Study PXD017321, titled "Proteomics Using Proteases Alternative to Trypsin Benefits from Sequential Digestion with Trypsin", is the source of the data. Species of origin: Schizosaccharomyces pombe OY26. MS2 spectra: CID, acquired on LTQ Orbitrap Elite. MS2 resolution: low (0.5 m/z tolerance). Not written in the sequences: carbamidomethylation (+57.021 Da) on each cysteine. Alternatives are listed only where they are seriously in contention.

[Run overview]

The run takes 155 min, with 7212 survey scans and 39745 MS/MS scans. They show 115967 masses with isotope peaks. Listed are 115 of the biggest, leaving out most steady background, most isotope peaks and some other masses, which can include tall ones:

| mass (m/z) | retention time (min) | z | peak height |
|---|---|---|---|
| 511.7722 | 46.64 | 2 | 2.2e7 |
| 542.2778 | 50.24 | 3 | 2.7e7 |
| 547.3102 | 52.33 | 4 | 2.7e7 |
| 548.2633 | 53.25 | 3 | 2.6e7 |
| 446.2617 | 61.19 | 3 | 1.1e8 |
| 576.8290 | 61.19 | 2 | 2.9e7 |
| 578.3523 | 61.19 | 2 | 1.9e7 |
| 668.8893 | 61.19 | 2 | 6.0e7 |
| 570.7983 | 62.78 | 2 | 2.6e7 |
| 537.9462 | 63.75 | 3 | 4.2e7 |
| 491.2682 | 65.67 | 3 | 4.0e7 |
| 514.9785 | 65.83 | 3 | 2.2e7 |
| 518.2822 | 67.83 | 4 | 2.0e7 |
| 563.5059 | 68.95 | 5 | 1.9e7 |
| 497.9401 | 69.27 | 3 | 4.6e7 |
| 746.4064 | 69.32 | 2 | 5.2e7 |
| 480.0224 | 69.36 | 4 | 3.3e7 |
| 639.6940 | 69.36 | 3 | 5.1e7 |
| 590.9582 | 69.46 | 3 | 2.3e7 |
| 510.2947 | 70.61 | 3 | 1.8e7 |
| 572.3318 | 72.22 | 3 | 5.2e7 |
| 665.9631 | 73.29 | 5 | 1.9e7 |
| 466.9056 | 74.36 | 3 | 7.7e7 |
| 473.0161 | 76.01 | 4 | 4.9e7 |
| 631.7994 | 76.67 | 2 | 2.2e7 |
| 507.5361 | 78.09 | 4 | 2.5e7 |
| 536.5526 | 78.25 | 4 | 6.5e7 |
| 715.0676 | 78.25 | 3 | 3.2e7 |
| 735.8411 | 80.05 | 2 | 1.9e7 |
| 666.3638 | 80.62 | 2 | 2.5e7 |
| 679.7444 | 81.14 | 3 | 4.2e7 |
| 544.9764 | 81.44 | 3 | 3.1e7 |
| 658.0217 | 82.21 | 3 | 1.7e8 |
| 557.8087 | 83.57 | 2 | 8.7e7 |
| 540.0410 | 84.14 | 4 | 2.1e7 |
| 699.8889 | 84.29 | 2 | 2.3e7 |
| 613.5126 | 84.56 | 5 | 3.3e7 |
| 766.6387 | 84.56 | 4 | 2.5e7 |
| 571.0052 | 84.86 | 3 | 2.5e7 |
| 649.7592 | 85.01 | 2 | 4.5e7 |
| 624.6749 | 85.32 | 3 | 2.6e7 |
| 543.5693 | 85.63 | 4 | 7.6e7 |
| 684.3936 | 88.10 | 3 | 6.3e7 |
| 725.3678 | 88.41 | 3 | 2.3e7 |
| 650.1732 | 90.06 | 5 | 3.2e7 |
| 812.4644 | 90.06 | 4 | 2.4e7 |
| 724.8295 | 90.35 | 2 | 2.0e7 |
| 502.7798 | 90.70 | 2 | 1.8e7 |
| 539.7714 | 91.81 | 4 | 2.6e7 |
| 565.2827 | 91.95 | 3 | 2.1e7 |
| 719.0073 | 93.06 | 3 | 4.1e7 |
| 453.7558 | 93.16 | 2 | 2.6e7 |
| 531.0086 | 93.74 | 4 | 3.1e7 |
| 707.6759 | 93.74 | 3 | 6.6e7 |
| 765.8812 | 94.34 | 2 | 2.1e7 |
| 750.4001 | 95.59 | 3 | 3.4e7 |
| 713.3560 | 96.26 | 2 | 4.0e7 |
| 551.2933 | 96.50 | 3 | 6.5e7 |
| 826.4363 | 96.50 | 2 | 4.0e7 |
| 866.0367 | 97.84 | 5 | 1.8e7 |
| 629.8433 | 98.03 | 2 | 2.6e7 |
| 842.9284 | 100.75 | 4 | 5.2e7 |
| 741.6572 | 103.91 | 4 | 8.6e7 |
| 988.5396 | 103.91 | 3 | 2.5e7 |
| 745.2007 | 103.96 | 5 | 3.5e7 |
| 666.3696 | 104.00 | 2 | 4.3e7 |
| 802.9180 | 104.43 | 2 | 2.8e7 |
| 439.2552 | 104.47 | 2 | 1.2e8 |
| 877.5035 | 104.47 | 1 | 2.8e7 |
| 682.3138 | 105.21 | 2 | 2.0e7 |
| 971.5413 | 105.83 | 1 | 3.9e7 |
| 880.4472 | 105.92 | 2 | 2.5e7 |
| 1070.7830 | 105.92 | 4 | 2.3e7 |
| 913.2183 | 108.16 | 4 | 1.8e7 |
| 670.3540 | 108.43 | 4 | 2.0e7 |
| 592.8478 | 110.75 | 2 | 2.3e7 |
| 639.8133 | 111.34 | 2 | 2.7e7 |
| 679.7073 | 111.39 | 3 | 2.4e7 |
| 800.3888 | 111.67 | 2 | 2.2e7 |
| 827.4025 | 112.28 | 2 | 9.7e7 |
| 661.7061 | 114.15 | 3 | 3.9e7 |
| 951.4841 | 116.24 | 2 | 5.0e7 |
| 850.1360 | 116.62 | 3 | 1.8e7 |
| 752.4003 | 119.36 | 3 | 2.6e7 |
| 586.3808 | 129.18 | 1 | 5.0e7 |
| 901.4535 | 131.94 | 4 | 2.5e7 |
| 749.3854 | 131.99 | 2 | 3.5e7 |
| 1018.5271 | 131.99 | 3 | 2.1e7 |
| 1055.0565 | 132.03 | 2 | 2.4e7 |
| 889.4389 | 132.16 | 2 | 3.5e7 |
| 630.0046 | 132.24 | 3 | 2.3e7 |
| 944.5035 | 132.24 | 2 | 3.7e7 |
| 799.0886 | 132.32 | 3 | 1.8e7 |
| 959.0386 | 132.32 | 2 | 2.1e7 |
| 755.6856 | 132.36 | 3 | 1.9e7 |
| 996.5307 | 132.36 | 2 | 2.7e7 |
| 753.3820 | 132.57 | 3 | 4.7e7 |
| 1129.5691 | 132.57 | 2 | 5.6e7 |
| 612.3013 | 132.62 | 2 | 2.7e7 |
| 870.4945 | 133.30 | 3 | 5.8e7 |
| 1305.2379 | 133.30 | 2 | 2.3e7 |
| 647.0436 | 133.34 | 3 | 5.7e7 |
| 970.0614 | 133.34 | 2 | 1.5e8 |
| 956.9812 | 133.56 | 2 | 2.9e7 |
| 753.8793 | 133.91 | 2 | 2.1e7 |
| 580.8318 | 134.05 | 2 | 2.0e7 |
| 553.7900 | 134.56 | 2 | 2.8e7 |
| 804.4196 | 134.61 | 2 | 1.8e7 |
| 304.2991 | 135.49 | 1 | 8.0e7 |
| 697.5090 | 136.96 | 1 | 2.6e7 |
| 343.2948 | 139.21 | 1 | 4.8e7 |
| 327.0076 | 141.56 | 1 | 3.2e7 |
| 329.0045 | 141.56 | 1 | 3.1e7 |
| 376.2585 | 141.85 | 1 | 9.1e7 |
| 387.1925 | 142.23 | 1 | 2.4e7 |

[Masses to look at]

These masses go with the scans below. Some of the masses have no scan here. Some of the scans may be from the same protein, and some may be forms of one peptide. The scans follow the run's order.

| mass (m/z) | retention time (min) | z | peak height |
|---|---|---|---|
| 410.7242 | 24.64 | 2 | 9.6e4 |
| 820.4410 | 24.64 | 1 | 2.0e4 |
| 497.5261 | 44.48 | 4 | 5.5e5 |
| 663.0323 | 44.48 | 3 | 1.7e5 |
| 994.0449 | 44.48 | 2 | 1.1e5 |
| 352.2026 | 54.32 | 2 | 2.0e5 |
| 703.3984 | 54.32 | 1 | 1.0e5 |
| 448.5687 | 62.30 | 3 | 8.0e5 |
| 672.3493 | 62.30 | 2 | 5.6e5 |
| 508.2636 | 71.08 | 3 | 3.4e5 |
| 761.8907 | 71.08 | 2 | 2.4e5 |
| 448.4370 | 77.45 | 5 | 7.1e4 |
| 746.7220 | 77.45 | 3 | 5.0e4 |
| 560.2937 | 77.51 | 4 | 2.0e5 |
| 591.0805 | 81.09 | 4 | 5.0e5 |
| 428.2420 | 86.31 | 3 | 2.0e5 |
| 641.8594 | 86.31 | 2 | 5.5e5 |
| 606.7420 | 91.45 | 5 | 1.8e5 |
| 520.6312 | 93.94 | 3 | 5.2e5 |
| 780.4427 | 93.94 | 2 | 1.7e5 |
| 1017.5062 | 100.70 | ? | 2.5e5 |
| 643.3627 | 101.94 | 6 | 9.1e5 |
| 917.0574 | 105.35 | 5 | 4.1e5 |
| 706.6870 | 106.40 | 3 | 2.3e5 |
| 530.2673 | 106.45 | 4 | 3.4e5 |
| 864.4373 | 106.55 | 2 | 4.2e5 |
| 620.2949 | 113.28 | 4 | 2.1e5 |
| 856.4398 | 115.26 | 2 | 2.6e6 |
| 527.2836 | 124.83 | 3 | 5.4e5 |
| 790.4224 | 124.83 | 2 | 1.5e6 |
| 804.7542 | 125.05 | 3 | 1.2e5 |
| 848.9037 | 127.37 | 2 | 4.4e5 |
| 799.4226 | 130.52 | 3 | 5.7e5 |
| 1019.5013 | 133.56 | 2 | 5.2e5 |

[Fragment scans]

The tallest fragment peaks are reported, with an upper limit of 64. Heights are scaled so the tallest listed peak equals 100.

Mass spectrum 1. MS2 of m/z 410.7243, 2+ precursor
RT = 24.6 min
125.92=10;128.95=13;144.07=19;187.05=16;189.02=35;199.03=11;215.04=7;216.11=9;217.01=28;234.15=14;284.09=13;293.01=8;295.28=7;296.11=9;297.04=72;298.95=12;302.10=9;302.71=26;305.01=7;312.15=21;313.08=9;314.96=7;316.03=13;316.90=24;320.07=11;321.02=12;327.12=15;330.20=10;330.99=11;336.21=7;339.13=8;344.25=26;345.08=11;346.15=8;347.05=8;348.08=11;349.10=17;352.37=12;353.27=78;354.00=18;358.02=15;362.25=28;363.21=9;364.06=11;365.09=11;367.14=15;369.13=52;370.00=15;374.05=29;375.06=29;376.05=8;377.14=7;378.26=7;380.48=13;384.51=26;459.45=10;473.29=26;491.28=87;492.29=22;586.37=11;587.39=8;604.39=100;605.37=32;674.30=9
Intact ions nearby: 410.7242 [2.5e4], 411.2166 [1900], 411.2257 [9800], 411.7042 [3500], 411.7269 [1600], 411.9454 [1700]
Annotated peaks:
mz,ion
189.02,a2
199.03,b2-H2O
217.01,b2
234.15,y2
302.10,a3
312.15,b3-H2O
330.20,b3
353.27,y6^2+
362.25,y3
363.21,y3 iso1
491.28,y4
492.29,y4 iso1
604.39,y5
605.37,y5 iso1
674.30,b6
Best hit: DTLEKSK - 0.90; SELEKSK - 0.10

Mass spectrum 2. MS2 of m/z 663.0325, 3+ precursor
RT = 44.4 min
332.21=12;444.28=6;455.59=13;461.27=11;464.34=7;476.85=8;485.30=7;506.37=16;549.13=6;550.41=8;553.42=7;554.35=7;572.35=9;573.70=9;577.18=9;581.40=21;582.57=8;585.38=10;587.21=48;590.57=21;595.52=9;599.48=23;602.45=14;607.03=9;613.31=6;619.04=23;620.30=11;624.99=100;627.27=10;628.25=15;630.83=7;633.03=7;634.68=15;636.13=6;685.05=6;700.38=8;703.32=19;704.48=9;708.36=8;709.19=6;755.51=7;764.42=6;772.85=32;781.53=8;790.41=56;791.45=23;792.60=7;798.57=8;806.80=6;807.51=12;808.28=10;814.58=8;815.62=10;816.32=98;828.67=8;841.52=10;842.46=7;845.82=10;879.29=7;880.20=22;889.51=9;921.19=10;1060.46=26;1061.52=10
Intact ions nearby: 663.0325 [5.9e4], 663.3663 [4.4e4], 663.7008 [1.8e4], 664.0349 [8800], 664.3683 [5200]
Annotated peaks:
mz,ion
332.21,y3
444.28,b4
461.27,y4
464.34,b8^2+
554.35,b5-H2O
572.35,b5
587.21,y11^2+ or y16^3+
590.57,b11-H2O^2+
599.48,b11^2+
624.99,y17^3+
703.32,y6
704.48,y6 iso1
708.36,y13^2+
772.85,y14^2+
790.41,y7
791.45,y7 iso1
814.58,b7
816.32,y15^2+
828.67,b15^2+
880.20,y16^2+
889.51,y8
921.19,b17^2+
1060.46,y10
1061.52,y10 iso1
Best hit: DLKSKNKIGNVSIEEGQK - 0.99

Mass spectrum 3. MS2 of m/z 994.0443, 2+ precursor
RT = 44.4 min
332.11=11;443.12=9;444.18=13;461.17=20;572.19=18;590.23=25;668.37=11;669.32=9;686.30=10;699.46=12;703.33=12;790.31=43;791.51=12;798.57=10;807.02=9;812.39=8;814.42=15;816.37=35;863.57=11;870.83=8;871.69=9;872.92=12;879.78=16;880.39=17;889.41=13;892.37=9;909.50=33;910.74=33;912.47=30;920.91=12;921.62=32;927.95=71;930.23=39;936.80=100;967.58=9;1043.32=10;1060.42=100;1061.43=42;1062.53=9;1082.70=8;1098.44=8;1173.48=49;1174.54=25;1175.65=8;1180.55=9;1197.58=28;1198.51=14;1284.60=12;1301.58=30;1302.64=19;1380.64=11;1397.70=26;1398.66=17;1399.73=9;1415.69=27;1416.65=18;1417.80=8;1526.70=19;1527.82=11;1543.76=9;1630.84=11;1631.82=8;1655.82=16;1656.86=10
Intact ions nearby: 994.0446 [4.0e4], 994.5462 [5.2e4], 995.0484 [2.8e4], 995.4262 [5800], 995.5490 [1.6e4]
Same neutral mass as scan 2, at another charge and at about the same time. Recurring here: that scan's y3, y4, y6, y7, y8, y10, y15^2+ and y16^2+.
Annotated peaks:
mz,ion
332.11,y3
443.12,y4-H2O
444.18,b4
461.17,y4
572.19,b5
590.23,y5
668.37,b6-H2O
686.30,b6
699.46,b13^2+ or y13-H2O^2+
703.33,y6
790.31,y7
791.51,y7 iso1
807.02,y15-H2O^2+
814.42,b7
816.37,y15^2+
870.83,y16-H2O^2+
880.39,y16^2+
889.41,y8
909.50,b8-H2O
920.91,b17^2+
936.80,y17^2+
1060.42,y10
1061.43,y10 iso1
1098.44,b10
1173.48,y11
1174.54,y11 iso1
1180.55,b11-NH3
1197.58,b11
1198.51,b11 iso1
1284.60,b12
1301.58,y12
1302.64,y12 iso1
1380.64,b13-NH3
1397.70,b13
1415.69,y13
1416.65,y13 iso1
1526.70,b14 or y14-NH3
1543.76,y14
1630.84,y15
1631.82,y15 iso1
1655.82,b15
1656.86,b15 iso1
Best hit: DLKSKNKIGNVSIEEGQK - 0.99

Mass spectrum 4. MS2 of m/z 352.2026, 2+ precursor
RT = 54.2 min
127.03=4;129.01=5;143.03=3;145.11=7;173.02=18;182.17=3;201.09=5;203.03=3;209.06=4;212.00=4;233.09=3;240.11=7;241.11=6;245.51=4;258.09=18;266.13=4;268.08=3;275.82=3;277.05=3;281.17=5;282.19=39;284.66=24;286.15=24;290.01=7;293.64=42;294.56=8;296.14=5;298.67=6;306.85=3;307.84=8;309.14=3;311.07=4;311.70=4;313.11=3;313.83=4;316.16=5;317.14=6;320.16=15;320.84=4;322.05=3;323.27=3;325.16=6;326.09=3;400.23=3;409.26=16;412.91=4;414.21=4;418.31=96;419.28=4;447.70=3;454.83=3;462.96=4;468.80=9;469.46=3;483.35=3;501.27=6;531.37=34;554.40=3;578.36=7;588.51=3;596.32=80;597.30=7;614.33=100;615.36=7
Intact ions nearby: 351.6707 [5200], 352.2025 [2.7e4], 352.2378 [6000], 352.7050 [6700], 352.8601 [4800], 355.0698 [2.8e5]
Annotated peaks:
mz,ion
145.11,a2
173.02,b2
258.09,a3
268.08,b3-H2O
286.15,b3
307.84,b6^2+
400.23,y4-H2O
414.21,b4
418.31,y4
419.28,y4 iso1
483.35,b5-H2O
501.27,b5
531.37,y5
596.32,b6-H2O
614.33,b6
615.36,b6 iso1
Best hit: DGLKSLA - 0.99

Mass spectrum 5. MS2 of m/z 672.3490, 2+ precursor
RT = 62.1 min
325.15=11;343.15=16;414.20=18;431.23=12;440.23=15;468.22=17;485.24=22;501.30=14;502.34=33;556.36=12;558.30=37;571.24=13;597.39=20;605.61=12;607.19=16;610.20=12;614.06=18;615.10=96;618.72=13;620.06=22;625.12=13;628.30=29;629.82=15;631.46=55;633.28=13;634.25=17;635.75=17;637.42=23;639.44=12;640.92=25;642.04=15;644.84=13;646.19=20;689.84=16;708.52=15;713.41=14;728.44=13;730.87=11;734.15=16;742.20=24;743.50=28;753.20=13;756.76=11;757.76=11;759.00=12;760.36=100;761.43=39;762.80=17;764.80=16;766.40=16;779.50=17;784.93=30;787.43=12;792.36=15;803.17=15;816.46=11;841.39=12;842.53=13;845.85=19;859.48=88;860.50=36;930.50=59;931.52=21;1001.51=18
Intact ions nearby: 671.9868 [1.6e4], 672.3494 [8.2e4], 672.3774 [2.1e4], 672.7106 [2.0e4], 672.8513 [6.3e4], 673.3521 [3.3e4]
Annotated peaks:
mz,ion
325.15,b3-H2O
343.15,b3
414.20,b4
431.23,y4
468.22,b5-NH3
485.24,b5
501.30,y10^2+
502.34,y5
558.30,y11^2+
615.10,y12^2+
631.46,y6
713.41,b7
760.36,y7
761.43,y7 iso1
859.48,y8
860.50,y8 iso1
930.50,y9
931.52,y9 iso1
1001.51,y10
Best hit: DLNAAVEEARKGA - 0.99

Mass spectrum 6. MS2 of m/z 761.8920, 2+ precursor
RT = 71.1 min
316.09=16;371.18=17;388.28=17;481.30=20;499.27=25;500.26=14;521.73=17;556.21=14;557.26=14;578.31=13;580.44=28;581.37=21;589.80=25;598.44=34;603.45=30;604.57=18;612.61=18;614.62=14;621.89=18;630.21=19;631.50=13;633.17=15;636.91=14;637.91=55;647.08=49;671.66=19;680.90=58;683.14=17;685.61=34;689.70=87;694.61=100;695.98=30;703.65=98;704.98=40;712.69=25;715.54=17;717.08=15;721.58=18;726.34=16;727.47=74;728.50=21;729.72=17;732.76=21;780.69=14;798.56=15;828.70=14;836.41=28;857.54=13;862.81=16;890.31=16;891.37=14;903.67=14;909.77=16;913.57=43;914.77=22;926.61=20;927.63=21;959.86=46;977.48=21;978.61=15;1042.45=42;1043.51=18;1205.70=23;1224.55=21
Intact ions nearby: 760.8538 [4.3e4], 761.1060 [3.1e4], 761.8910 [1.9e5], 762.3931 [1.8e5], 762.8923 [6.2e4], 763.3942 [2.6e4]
Annotated peaks:
mz,ion
371.18,b3
481.30,y4 or b4-H2O
499.27,b4
580.44,b5-H2O
598.44,b5
603.45,b10^2+
647.08,b11^2+
703.65,b12^2+
727.47,b6
728.50,b6 iso1
913.57,b8
1042.45,b9
1043.51,b9 iso1
1205.70,b10
Best hit: DRVKVEGEEYSLV - 0.99

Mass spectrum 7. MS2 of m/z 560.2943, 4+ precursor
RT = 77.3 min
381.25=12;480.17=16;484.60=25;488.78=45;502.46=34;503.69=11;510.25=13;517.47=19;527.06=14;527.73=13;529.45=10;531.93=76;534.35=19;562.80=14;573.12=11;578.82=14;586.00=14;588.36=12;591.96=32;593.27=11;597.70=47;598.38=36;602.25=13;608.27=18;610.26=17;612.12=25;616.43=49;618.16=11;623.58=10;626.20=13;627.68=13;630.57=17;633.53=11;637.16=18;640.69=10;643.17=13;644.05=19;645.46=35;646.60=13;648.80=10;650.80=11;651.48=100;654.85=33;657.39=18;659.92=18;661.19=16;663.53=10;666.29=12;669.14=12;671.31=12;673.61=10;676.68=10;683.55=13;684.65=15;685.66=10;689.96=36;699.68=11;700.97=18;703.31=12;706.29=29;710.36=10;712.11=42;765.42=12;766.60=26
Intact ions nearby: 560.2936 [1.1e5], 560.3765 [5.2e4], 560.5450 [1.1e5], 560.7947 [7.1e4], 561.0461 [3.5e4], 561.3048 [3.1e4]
Annotated peaks:
mz,ion
480.17,y4
597.70,y17^3+
712.11,b20^3+
766.60,y14^2+
Best hit: DGDCGTTLKRGAEGVLKFVKS - 0.99

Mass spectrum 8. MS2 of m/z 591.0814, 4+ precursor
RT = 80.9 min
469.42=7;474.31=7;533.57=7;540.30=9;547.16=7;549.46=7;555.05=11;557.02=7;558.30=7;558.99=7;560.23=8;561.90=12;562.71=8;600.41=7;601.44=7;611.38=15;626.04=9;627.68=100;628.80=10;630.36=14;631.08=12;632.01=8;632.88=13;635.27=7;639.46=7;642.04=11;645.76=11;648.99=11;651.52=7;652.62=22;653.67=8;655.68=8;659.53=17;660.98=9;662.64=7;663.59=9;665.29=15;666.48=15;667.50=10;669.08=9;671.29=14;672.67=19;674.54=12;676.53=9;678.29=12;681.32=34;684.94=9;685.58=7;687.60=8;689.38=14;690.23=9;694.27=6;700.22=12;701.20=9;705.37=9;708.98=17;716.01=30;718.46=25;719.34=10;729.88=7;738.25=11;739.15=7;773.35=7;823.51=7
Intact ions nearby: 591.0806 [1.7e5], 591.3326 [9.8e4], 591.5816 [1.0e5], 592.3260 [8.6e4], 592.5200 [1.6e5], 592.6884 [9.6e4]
Annotated peaks:
mz,ion
600.41,y6
716.01,y20^3+
Best hit: DTLEKSKDISSKTWAAGLKVAL - 0.90

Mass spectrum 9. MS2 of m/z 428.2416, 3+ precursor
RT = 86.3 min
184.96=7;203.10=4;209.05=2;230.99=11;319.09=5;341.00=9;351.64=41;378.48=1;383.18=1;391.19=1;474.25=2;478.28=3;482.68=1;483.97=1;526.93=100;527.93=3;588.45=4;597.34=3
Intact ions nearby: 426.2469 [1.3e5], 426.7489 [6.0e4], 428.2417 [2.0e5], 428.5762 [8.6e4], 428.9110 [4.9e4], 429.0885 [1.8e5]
Annotated peaks:
mz,ion
230.99,b2
351.64,y9^3+
474.25,y4
478.28,y8^2+
526.93,y9^2+
588.45,b10-H2O^2+
Best hit: DDPIRIVRDIA - 0.99

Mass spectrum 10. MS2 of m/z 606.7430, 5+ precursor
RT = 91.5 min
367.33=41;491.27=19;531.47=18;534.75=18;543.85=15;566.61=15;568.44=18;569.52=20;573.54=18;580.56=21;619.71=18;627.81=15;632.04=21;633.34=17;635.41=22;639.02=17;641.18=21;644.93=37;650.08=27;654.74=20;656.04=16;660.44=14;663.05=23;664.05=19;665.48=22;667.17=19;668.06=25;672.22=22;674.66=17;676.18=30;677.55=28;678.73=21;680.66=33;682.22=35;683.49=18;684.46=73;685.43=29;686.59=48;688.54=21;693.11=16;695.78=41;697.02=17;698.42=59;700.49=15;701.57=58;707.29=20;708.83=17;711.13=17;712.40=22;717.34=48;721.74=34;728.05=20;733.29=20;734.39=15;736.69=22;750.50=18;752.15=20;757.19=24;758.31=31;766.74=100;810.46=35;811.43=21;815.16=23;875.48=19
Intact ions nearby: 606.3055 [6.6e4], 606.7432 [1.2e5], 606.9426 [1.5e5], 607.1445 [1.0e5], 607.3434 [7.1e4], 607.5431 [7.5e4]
Annotated peaks:
mz,ion
367.33,y6^2+
701.57,y12^2+
733.29,y6
750.50,b13^2+
815.16,b14^2+
Best hit: DKEKVRQAIVNSMENLIKAEPKITKF - 0.90

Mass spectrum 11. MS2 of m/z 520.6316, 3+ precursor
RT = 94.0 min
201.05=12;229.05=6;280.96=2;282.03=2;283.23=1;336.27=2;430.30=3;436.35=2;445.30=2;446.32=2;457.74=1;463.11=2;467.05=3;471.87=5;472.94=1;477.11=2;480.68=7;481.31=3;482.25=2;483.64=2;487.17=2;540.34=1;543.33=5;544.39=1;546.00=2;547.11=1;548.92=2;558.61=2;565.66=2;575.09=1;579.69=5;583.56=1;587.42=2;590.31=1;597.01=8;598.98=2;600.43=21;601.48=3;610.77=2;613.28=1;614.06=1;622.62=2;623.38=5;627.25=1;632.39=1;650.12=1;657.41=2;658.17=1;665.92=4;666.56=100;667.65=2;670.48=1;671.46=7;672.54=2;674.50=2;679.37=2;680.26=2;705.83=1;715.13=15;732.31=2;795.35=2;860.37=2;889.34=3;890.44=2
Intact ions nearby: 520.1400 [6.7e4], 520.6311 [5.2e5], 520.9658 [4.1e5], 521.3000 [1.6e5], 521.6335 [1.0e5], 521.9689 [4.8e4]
Annotated peaks:
mz,ion
201.05,a2
229.05,b2
336.27,y7^2+
430.30,y4
445.30,b8^2+
480.68,b9^2+
543.33,y5
544.39,y5 iso1
600.43,y6
601.48,y6 iso1
657.41,y13-H2O^2+
666.56,y13^2+
671.46,y7
672.54,y7 iso1
679.37,b13^2+
715.13,b14^2+
889.34,b8
890.44,b8 iso1
Best hit: DISSKTWAAGLKVAL - 0.99

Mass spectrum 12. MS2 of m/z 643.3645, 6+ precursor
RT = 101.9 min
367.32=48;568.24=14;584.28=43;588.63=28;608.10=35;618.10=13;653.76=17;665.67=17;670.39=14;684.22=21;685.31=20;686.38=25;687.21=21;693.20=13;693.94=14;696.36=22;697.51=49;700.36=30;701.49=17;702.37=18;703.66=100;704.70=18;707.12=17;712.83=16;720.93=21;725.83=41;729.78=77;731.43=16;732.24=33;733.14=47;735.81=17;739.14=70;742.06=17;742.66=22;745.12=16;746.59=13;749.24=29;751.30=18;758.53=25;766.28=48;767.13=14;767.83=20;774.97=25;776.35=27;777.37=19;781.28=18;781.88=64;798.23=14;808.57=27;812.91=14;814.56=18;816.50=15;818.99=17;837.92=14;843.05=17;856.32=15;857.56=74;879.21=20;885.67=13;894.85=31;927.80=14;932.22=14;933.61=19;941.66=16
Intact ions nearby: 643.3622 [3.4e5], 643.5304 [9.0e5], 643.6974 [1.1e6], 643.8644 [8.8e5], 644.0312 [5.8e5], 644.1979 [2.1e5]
Annotated peaks:
mz,ion
367.32,y6^2+
732.24,b20^3+
894.85,b24^3+
933.61,y8
Best hit: DVKSPVTVDKEKVRQAIVNSMENLIKAEPKITKF - 0.90

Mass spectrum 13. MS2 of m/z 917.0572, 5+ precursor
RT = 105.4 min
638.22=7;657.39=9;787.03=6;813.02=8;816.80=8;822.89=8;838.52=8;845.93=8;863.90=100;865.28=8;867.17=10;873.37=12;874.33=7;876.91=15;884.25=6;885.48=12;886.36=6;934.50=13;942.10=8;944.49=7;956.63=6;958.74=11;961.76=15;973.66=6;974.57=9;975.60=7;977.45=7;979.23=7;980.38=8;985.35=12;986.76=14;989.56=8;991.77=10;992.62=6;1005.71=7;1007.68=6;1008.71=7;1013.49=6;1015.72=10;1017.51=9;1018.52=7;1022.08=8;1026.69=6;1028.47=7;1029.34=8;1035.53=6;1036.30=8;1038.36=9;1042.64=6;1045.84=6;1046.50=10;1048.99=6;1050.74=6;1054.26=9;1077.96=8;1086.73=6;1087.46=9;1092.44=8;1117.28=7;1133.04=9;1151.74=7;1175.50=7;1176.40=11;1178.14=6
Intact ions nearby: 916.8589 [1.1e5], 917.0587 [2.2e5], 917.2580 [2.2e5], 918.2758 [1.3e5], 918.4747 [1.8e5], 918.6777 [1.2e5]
Annotated peaks: none
Best hit: none found

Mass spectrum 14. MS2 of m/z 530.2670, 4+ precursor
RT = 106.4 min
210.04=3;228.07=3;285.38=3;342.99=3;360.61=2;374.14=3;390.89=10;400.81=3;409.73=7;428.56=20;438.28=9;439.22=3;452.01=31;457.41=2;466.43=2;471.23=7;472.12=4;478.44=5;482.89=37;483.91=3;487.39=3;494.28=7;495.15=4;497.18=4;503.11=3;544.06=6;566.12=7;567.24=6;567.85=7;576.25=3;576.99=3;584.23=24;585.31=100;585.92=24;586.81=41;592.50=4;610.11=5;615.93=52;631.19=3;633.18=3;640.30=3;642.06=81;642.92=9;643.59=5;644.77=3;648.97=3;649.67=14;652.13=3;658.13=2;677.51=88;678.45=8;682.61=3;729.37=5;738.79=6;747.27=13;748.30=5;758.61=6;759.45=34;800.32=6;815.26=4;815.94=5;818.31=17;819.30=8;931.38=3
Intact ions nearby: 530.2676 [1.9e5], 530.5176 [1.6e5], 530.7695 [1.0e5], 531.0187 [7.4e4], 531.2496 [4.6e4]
Annotated peaks:
mz,ion
390.89,y10^3+
428.56,y11^3+
438.28,y8^2+
452.01,y12^3+
471.23,b6-H2O
584.23,b7-H2O
585.31,y10^2+
586.81,y16^3+
615.93,y17^3+
642.06,y11^2+
649.67,y18^3+
677.51,y12^2+
747.27,b8-H2O
748.30,b8-H2O iso1
818.31,b9-H2O
819.30,b9-H2O iso1
Best hit: DGTSGALYAIFFHGFAKGMK - 0.99

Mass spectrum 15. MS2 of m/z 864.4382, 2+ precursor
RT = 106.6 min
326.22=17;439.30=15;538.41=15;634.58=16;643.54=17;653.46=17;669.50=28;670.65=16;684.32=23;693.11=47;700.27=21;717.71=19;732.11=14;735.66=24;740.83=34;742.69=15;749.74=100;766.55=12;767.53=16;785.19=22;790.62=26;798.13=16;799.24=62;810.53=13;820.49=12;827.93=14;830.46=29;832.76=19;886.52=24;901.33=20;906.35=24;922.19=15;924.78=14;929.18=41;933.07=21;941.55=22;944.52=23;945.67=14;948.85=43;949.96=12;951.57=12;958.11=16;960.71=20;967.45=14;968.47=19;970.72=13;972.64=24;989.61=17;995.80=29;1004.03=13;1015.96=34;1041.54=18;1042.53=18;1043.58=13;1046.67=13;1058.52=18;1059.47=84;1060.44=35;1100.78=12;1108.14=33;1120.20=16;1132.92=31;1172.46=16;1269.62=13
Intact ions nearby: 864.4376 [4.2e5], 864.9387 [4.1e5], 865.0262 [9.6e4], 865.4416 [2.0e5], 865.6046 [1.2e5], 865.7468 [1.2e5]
Annotated peaks:
mz,ion
326.22,y3-H2O
669.50,y6
670.65,y6 iso1
693.11,b11^2+
700.27,b5-NH3
749.74,b12^2+
799.24,b13^2+
830.46,b6
944.52,b7
945.67,b7 iso1
1041.54,b8-H2O
1059.47,b8
1060.44,b8 iso1
Best hit: (ac)-M(ox)DKHFINDPEVLVL - 0.99

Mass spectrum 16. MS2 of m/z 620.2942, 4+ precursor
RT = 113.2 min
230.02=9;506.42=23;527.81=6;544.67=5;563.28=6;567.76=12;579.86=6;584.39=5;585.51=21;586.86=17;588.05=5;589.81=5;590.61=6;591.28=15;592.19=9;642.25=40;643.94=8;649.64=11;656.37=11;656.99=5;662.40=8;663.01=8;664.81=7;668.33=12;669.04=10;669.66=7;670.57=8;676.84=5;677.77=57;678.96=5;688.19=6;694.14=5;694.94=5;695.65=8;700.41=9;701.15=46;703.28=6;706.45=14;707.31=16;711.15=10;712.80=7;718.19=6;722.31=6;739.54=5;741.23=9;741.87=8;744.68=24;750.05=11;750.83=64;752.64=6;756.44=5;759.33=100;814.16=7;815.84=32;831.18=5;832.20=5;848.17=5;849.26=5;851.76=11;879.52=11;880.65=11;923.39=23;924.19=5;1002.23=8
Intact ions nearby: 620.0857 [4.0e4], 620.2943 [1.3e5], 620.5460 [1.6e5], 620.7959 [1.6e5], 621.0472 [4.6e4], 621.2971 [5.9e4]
Relative to scan 14, this peptide measures about 360.11 Da heavier. The peaks in common include that scan's y10^2+, y11^2+, y12^2+, y16^3+ and y18^3+.
Annotated peaks:
mz,ion
230.02,b2
506.42,y13^3+
563.28,b11^2+
567.76,y15^3+
585.51,y10^2+
586.86,y16^3+
642.25,y11^2+
649.64,y18^3+
677.77,y12^2+
703.28,b7-H2O
750.83,y21^3+
759.33,y13^2+
815.84,y14^2+
879.52,y16^2+
923.39,y17^2+
1002.23,y19^2+
Best hit: DNMDGTSGALYAIFFHGFAKGMK - 0.99

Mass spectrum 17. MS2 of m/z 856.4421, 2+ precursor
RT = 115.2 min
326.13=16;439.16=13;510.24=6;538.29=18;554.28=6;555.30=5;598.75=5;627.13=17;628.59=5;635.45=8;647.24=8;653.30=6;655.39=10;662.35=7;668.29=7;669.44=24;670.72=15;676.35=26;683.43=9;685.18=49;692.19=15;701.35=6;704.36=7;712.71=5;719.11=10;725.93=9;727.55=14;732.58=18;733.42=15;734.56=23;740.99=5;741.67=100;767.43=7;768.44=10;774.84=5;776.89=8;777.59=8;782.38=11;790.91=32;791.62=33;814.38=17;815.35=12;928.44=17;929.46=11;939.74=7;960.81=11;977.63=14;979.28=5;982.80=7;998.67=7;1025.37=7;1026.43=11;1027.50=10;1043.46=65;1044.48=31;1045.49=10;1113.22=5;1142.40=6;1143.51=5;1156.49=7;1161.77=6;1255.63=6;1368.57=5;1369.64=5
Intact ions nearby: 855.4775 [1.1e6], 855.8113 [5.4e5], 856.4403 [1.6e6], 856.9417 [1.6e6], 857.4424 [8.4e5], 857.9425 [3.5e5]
Compared with scan 15, this peptide measures about 15.99 Da lighter. Shared peaks include that scan's y6. Moved by the same mass, divided by the ion's charge: that scan's b6 to 814.38, b7 to 928.44, b8 to 1043.46, b11^2+ to 685.18, b12^2+ to 741.67.
Annotated peaks:
mz,ion
669.44,y6
683.43,b5-H2O
685.18,b11^2+
701.35,b5
741.67,b12^2+
790.91,b13^2+
814.38,b6
928.44,b7
929.46,b7 iso1
1025.37,b8-H2O
1026.43,b8-NH3
1043.46,b8
1044.48,b8 iso1
1368.57,b11
1369.64,b11 iso1
Best hit: (ac)-MDKHFINDPEVLVL - 0.99

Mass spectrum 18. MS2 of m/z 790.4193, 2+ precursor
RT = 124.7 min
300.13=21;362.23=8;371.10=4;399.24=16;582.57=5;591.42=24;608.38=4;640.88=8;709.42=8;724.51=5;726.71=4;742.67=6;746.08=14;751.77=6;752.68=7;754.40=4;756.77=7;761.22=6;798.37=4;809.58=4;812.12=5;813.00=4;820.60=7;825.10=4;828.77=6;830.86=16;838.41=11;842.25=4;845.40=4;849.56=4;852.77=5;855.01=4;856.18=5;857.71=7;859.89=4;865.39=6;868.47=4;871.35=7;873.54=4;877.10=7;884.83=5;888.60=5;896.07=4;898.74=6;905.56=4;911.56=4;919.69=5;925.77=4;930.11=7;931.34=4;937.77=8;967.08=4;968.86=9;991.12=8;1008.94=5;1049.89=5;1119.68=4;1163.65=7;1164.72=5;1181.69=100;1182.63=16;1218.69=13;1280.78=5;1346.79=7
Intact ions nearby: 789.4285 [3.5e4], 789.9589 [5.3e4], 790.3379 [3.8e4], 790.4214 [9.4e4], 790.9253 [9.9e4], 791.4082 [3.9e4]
Annotated peaks:
mz,ion
300.13,b3
362.23,y3
399.24,b4
591.42,y10^2+ or y5-NH3
608.38,y5
640.88,y11^2+
709.42,y6
838.41,y7
1119.68,b10
1163.65,y10-H2O
1164.72,y10-H2O iso1
1181.69,y10
1182.63,y10 iso1
1218.69,b11
1280.78,y11
1346.79,b12
Best hit: DALVPFVETFVKTN - 0.99

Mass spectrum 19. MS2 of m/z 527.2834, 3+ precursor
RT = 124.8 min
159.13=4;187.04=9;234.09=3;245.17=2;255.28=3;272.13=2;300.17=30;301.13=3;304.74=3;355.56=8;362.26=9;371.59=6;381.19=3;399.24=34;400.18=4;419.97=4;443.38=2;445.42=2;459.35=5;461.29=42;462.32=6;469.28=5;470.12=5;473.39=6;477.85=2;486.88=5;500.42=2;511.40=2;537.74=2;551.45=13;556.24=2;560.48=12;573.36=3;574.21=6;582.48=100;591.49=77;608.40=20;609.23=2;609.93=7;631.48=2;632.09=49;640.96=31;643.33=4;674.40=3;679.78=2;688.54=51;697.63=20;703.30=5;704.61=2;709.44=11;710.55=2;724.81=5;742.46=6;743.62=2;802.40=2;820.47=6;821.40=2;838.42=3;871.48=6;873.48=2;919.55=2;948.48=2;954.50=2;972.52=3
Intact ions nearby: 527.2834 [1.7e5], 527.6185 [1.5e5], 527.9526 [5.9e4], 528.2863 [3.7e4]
Same neutral mass as scan 18, at another charge and at about the same time. The peaks in common include scan 18's b3, b4, y3, y5, y6, y7 and y11^2+.
Annotated peaks:
mz,ion
159.13,a2
187.04,b2
234.09,y2
272.13,a3
300.17,b3
304.74,y5^2+
362.26,y3
381.19,b4-H2O
399.24,b4
400.18,b4 iso1
419.97,y7^2+
461.29,y4
462.32,y4 iso1
469.28,y8^2+
486.88,b9^2+
551.45,b10-H2O^2+
560.48,b10^2+
582.48,y10-H2O^2+
591.49,y10^2+
608.40,y5
609.23,y5 iso1
609.93,b11^2+
632.09,y11-H2O^2+
640.96,y11^2+
643.33,b6
688.54,y12-H2O^2+
697.63,y12^2+
709.44,y6
710.55,y6 iso1
742.46,b7
743.62,b7 iso1
820.47,y7-H2O
821.40,y7-H2O iso1
838.42,y7
871.48,b8
954.50,b9-H2O
972.52,b9
Best hit: DALVPFVETFVKTN - 0.99

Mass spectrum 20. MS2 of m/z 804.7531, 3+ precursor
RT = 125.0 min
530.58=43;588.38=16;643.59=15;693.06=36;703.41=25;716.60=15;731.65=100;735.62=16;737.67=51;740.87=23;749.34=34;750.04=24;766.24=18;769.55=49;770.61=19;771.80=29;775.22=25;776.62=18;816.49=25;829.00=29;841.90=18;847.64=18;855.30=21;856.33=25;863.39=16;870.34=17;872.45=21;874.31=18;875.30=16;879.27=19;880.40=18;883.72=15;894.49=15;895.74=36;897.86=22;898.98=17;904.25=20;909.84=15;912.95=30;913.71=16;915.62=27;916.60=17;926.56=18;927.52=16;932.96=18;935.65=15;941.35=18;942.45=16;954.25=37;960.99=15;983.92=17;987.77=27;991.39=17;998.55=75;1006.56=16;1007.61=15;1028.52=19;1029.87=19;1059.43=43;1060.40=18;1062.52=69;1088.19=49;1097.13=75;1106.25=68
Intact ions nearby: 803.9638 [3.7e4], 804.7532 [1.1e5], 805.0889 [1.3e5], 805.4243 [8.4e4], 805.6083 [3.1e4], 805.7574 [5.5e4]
Compared with scan 15, this peptide measures about 684.38 Da heavier. The peaks in common include that scan's b8, b11^2+ and b12^2+.
Annotated peaks:
mz,ion
530.58,b8^2+
588.38,y6
643.59,b10^2+
693.06,b11^2+
703.41,y7
737.67,b19^3+
749.34,b12^2+
816.49,y8
912.95,b15^2+
915.62,y9
916.60,y9 iso1
1028.52,y10
1059.43,b8
1060.40,b8 iso1
1062.52,b18^2+
Best hit: (ac)-M(ox)DKHFINDPEVLVLDGLKSLA - 0.90

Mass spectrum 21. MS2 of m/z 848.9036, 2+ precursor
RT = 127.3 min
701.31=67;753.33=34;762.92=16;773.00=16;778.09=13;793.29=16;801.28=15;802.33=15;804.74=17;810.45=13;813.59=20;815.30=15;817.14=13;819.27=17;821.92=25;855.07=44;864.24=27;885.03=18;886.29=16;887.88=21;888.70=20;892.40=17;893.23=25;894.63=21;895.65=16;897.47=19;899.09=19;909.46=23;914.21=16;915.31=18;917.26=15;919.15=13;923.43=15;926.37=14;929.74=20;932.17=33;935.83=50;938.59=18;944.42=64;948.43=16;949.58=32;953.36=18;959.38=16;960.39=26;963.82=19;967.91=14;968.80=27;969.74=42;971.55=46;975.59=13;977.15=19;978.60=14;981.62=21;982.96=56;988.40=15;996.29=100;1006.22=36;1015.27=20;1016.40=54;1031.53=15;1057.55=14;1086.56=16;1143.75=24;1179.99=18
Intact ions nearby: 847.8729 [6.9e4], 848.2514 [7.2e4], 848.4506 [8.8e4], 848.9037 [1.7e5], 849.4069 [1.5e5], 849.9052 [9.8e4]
Annotated peaks:
mz,ion
701.31,y6
753.33,b7
810.45,b8
926.37,y8-H2O
944.42,y8
1057.55,y9
Best hit: DQPVEAIGWPLCQPS - 0.90

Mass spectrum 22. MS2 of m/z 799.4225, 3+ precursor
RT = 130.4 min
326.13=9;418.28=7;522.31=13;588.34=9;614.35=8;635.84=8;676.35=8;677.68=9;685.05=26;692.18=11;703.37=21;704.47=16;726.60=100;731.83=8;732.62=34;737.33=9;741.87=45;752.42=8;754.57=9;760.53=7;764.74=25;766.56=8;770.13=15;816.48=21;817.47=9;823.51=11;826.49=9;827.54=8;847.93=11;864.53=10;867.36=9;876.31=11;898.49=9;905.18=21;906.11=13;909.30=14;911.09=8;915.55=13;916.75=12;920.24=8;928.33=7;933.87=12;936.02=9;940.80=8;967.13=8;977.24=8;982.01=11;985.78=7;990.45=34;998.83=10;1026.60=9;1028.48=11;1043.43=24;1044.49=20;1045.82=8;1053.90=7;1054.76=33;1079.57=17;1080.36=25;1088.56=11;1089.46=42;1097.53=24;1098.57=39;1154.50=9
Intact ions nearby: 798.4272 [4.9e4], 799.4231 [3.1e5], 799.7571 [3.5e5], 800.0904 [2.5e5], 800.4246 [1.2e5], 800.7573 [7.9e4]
Compared with scan 20, the neutral mass is about 15.99 Da lighter. Recurring here: that scan's y6, y7, y8, y9 and y10. Shifted by that mass, divided by the ion's charge: scan 20's b8 to 1043.43, b8^2+ to 522.31, b11^2+ to 685.05, b15^2+ to 905.18.
Annotated peaks:
mz,ion
418.28,y4
522.31,b8^2+
588.34,y6
677.68,y13^2+
685.05,b11^2+
703.37,y7
816.48,y8
817.47,y8 iso1
898.49,y9-NH3
905.18,b15^2+
915.55,y9
928.33,b7
933.87,b16^2+
990.45,y18^2+ or b17^2+
1028.48,y10
1043.43,b8
1044.49,b8 iso1
1053.90,b18^2+
1054.76,y19^2+
1088.56,b19-H2O^2+
1097.53,b19^2+
1154.50,b20^2+
Best hit: (ac)-MDKHFINDPEVLVLDGLKSLA - 0.99

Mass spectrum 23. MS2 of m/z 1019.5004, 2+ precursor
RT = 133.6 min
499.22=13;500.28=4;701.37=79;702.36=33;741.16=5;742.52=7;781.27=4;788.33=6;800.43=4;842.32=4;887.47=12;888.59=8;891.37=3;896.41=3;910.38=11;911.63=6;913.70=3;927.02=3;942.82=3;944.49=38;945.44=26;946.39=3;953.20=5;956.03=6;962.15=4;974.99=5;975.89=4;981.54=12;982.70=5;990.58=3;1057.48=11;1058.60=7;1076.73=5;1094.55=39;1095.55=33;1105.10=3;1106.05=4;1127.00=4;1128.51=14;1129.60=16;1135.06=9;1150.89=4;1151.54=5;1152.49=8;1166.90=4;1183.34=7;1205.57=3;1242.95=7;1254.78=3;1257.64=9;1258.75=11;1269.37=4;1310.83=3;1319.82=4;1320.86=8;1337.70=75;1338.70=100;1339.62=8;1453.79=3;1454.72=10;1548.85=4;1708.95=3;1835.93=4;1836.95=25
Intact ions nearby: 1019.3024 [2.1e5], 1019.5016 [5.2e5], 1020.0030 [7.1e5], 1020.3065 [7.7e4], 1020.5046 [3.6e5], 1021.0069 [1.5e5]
Relative to scan 21, this peptide measures about 341.19 Da heavier. Recurring here: scan 21's y6, y8 and y9. Shifted by that mass: that scan's b7 to 1094.55 (b10 here), b8 to 1151.54 (b11 here).
Annotated peaks:
mz,ion
701.37,y6
702.36,y6 iso1
887.47,y7
888.59,y7 iso1
910.38,b8
944.49,y8
945.44,y8 iso1
981.54,b9
982.70,b9 iso1
1057.48,y9
1058.60,y9 iso1
1076.73,b10-H2O
1094.55,b10
1095.55,b10 iso1
1128.51,y10
1151.54,b11
1257.64,y11
1319.82,b12-H2O
1337.70,b12
1338.70,y12-H2O
1453.79,y13
1835.93,b16
Best hit: DLIDQPVEAIGWPLCQPS - 0.90

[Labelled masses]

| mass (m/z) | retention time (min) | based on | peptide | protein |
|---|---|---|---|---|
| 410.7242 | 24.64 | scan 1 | DTLEKSK | dak1 |
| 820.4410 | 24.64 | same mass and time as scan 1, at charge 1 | DTLEKSK | dak1 |
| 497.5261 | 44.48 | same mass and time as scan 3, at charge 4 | DLKSKNKIGNVSIEEGQK | dak1 |
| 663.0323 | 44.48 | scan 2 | DLKSKNKIGNVSIEEGQK | dak1 |
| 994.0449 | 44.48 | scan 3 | DLKSKNKIGNVSIEEGQK | dak1 |
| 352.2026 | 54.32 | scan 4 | DGLKSLA | dak1 |
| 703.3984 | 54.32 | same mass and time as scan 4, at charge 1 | DGLKSLA | dak1 |
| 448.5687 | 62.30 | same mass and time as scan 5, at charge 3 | DLNAAVEEARKGA | dak1 |
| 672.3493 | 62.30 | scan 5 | DLNAAVEEARKGA | dak1 |
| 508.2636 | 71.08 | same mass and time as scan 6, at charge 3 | DRVKVEGEEYSLV | dak1 |
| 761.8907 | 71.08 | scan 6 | DRVKVEGEEYSLV | dak1 |
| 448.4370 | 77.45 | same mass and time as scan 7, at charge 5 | DGDCGTTLKRGAEGVLKFVKS | dak1 |
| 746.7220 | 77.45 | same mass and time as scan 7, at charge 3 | DGDCGTTLKRGAEGVLKFVKS | dak1 |
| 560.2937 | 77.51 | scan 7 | DGDCGTTLKRGAEGVLKFVKS | dak1 |
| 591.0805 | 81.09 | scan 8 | DTLEKSKDISSKTWAAGLKVAL | dak1 |
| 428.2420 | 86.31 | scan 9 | DDPIRIVRDIA | dak1 |
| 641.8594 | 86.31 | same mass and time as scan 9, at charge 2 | DDPIRIVRDIA | dak1 |
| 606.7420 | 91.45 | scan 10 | DKEKVRQAIVNSMENLIKAEPKITKF | dak1 |
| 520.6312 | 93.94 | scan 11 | DISSKTWAAGLKVAL | dak1 |
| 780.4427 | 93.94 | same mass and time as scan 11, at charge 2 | DISSKTWAAGLKVAL | dak1 |
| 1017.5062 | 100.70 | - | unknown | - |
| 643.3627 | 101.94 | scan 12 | DVKSPVTVDKEKVRQAIVNSMENLIKAEPKITKF | dak1 |
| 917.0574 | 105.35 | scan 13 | unknown | - |
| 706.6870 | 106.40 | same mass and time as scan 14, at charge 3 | DGTSGALYAIFFHGFAKGMK | dak1 |
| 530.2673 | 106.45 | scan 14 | DGTSGALYAIFFHGFAKGMK | dak1 |
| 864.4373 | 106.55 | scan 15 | (ac)-M(ox)DKHFINDPEVLVL | dak1 |
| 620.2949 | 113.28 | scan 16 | DNMDGTSGALYAIFFHGFAKGMK | dak1 |
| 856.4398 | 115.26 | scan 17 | (ac)-MDKHFINDPEVLVL | dak1 |
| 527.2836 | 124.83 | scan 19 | DALVPFVETFVKTN | dak1 |
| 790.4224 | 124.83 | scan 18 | DALVPFVETFVKTN | dak1 |
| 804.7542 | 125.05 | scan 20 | (ac)-M(ox)DKHFINDPEVLVLDGLKSLA | dak1 |
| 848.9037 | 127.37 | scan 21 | DQPVEAIGWPLCQPS | dak1 |
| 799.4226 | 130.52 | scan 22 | (ac)-MDKHFINDPEVLVLDGLKSLA | dak1 |
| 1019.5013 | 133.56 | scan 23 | DLIDQPVEAIGWPLCQPS | dak1 |

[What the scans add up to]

- Scans 1, 2, 3, 4, 5, 6, 7, 8, 9, 10, 11, 12, 14, 15, 16, 17, 18, 19, 20, 21, 22 and 23: 18 peptides of Dihydroxyacetone kinase 1 (dak1, O13902). These scans cover residues 1-21, 325-407, 413-433, 438-448, 453-497 and 515-541 of its 580 residues.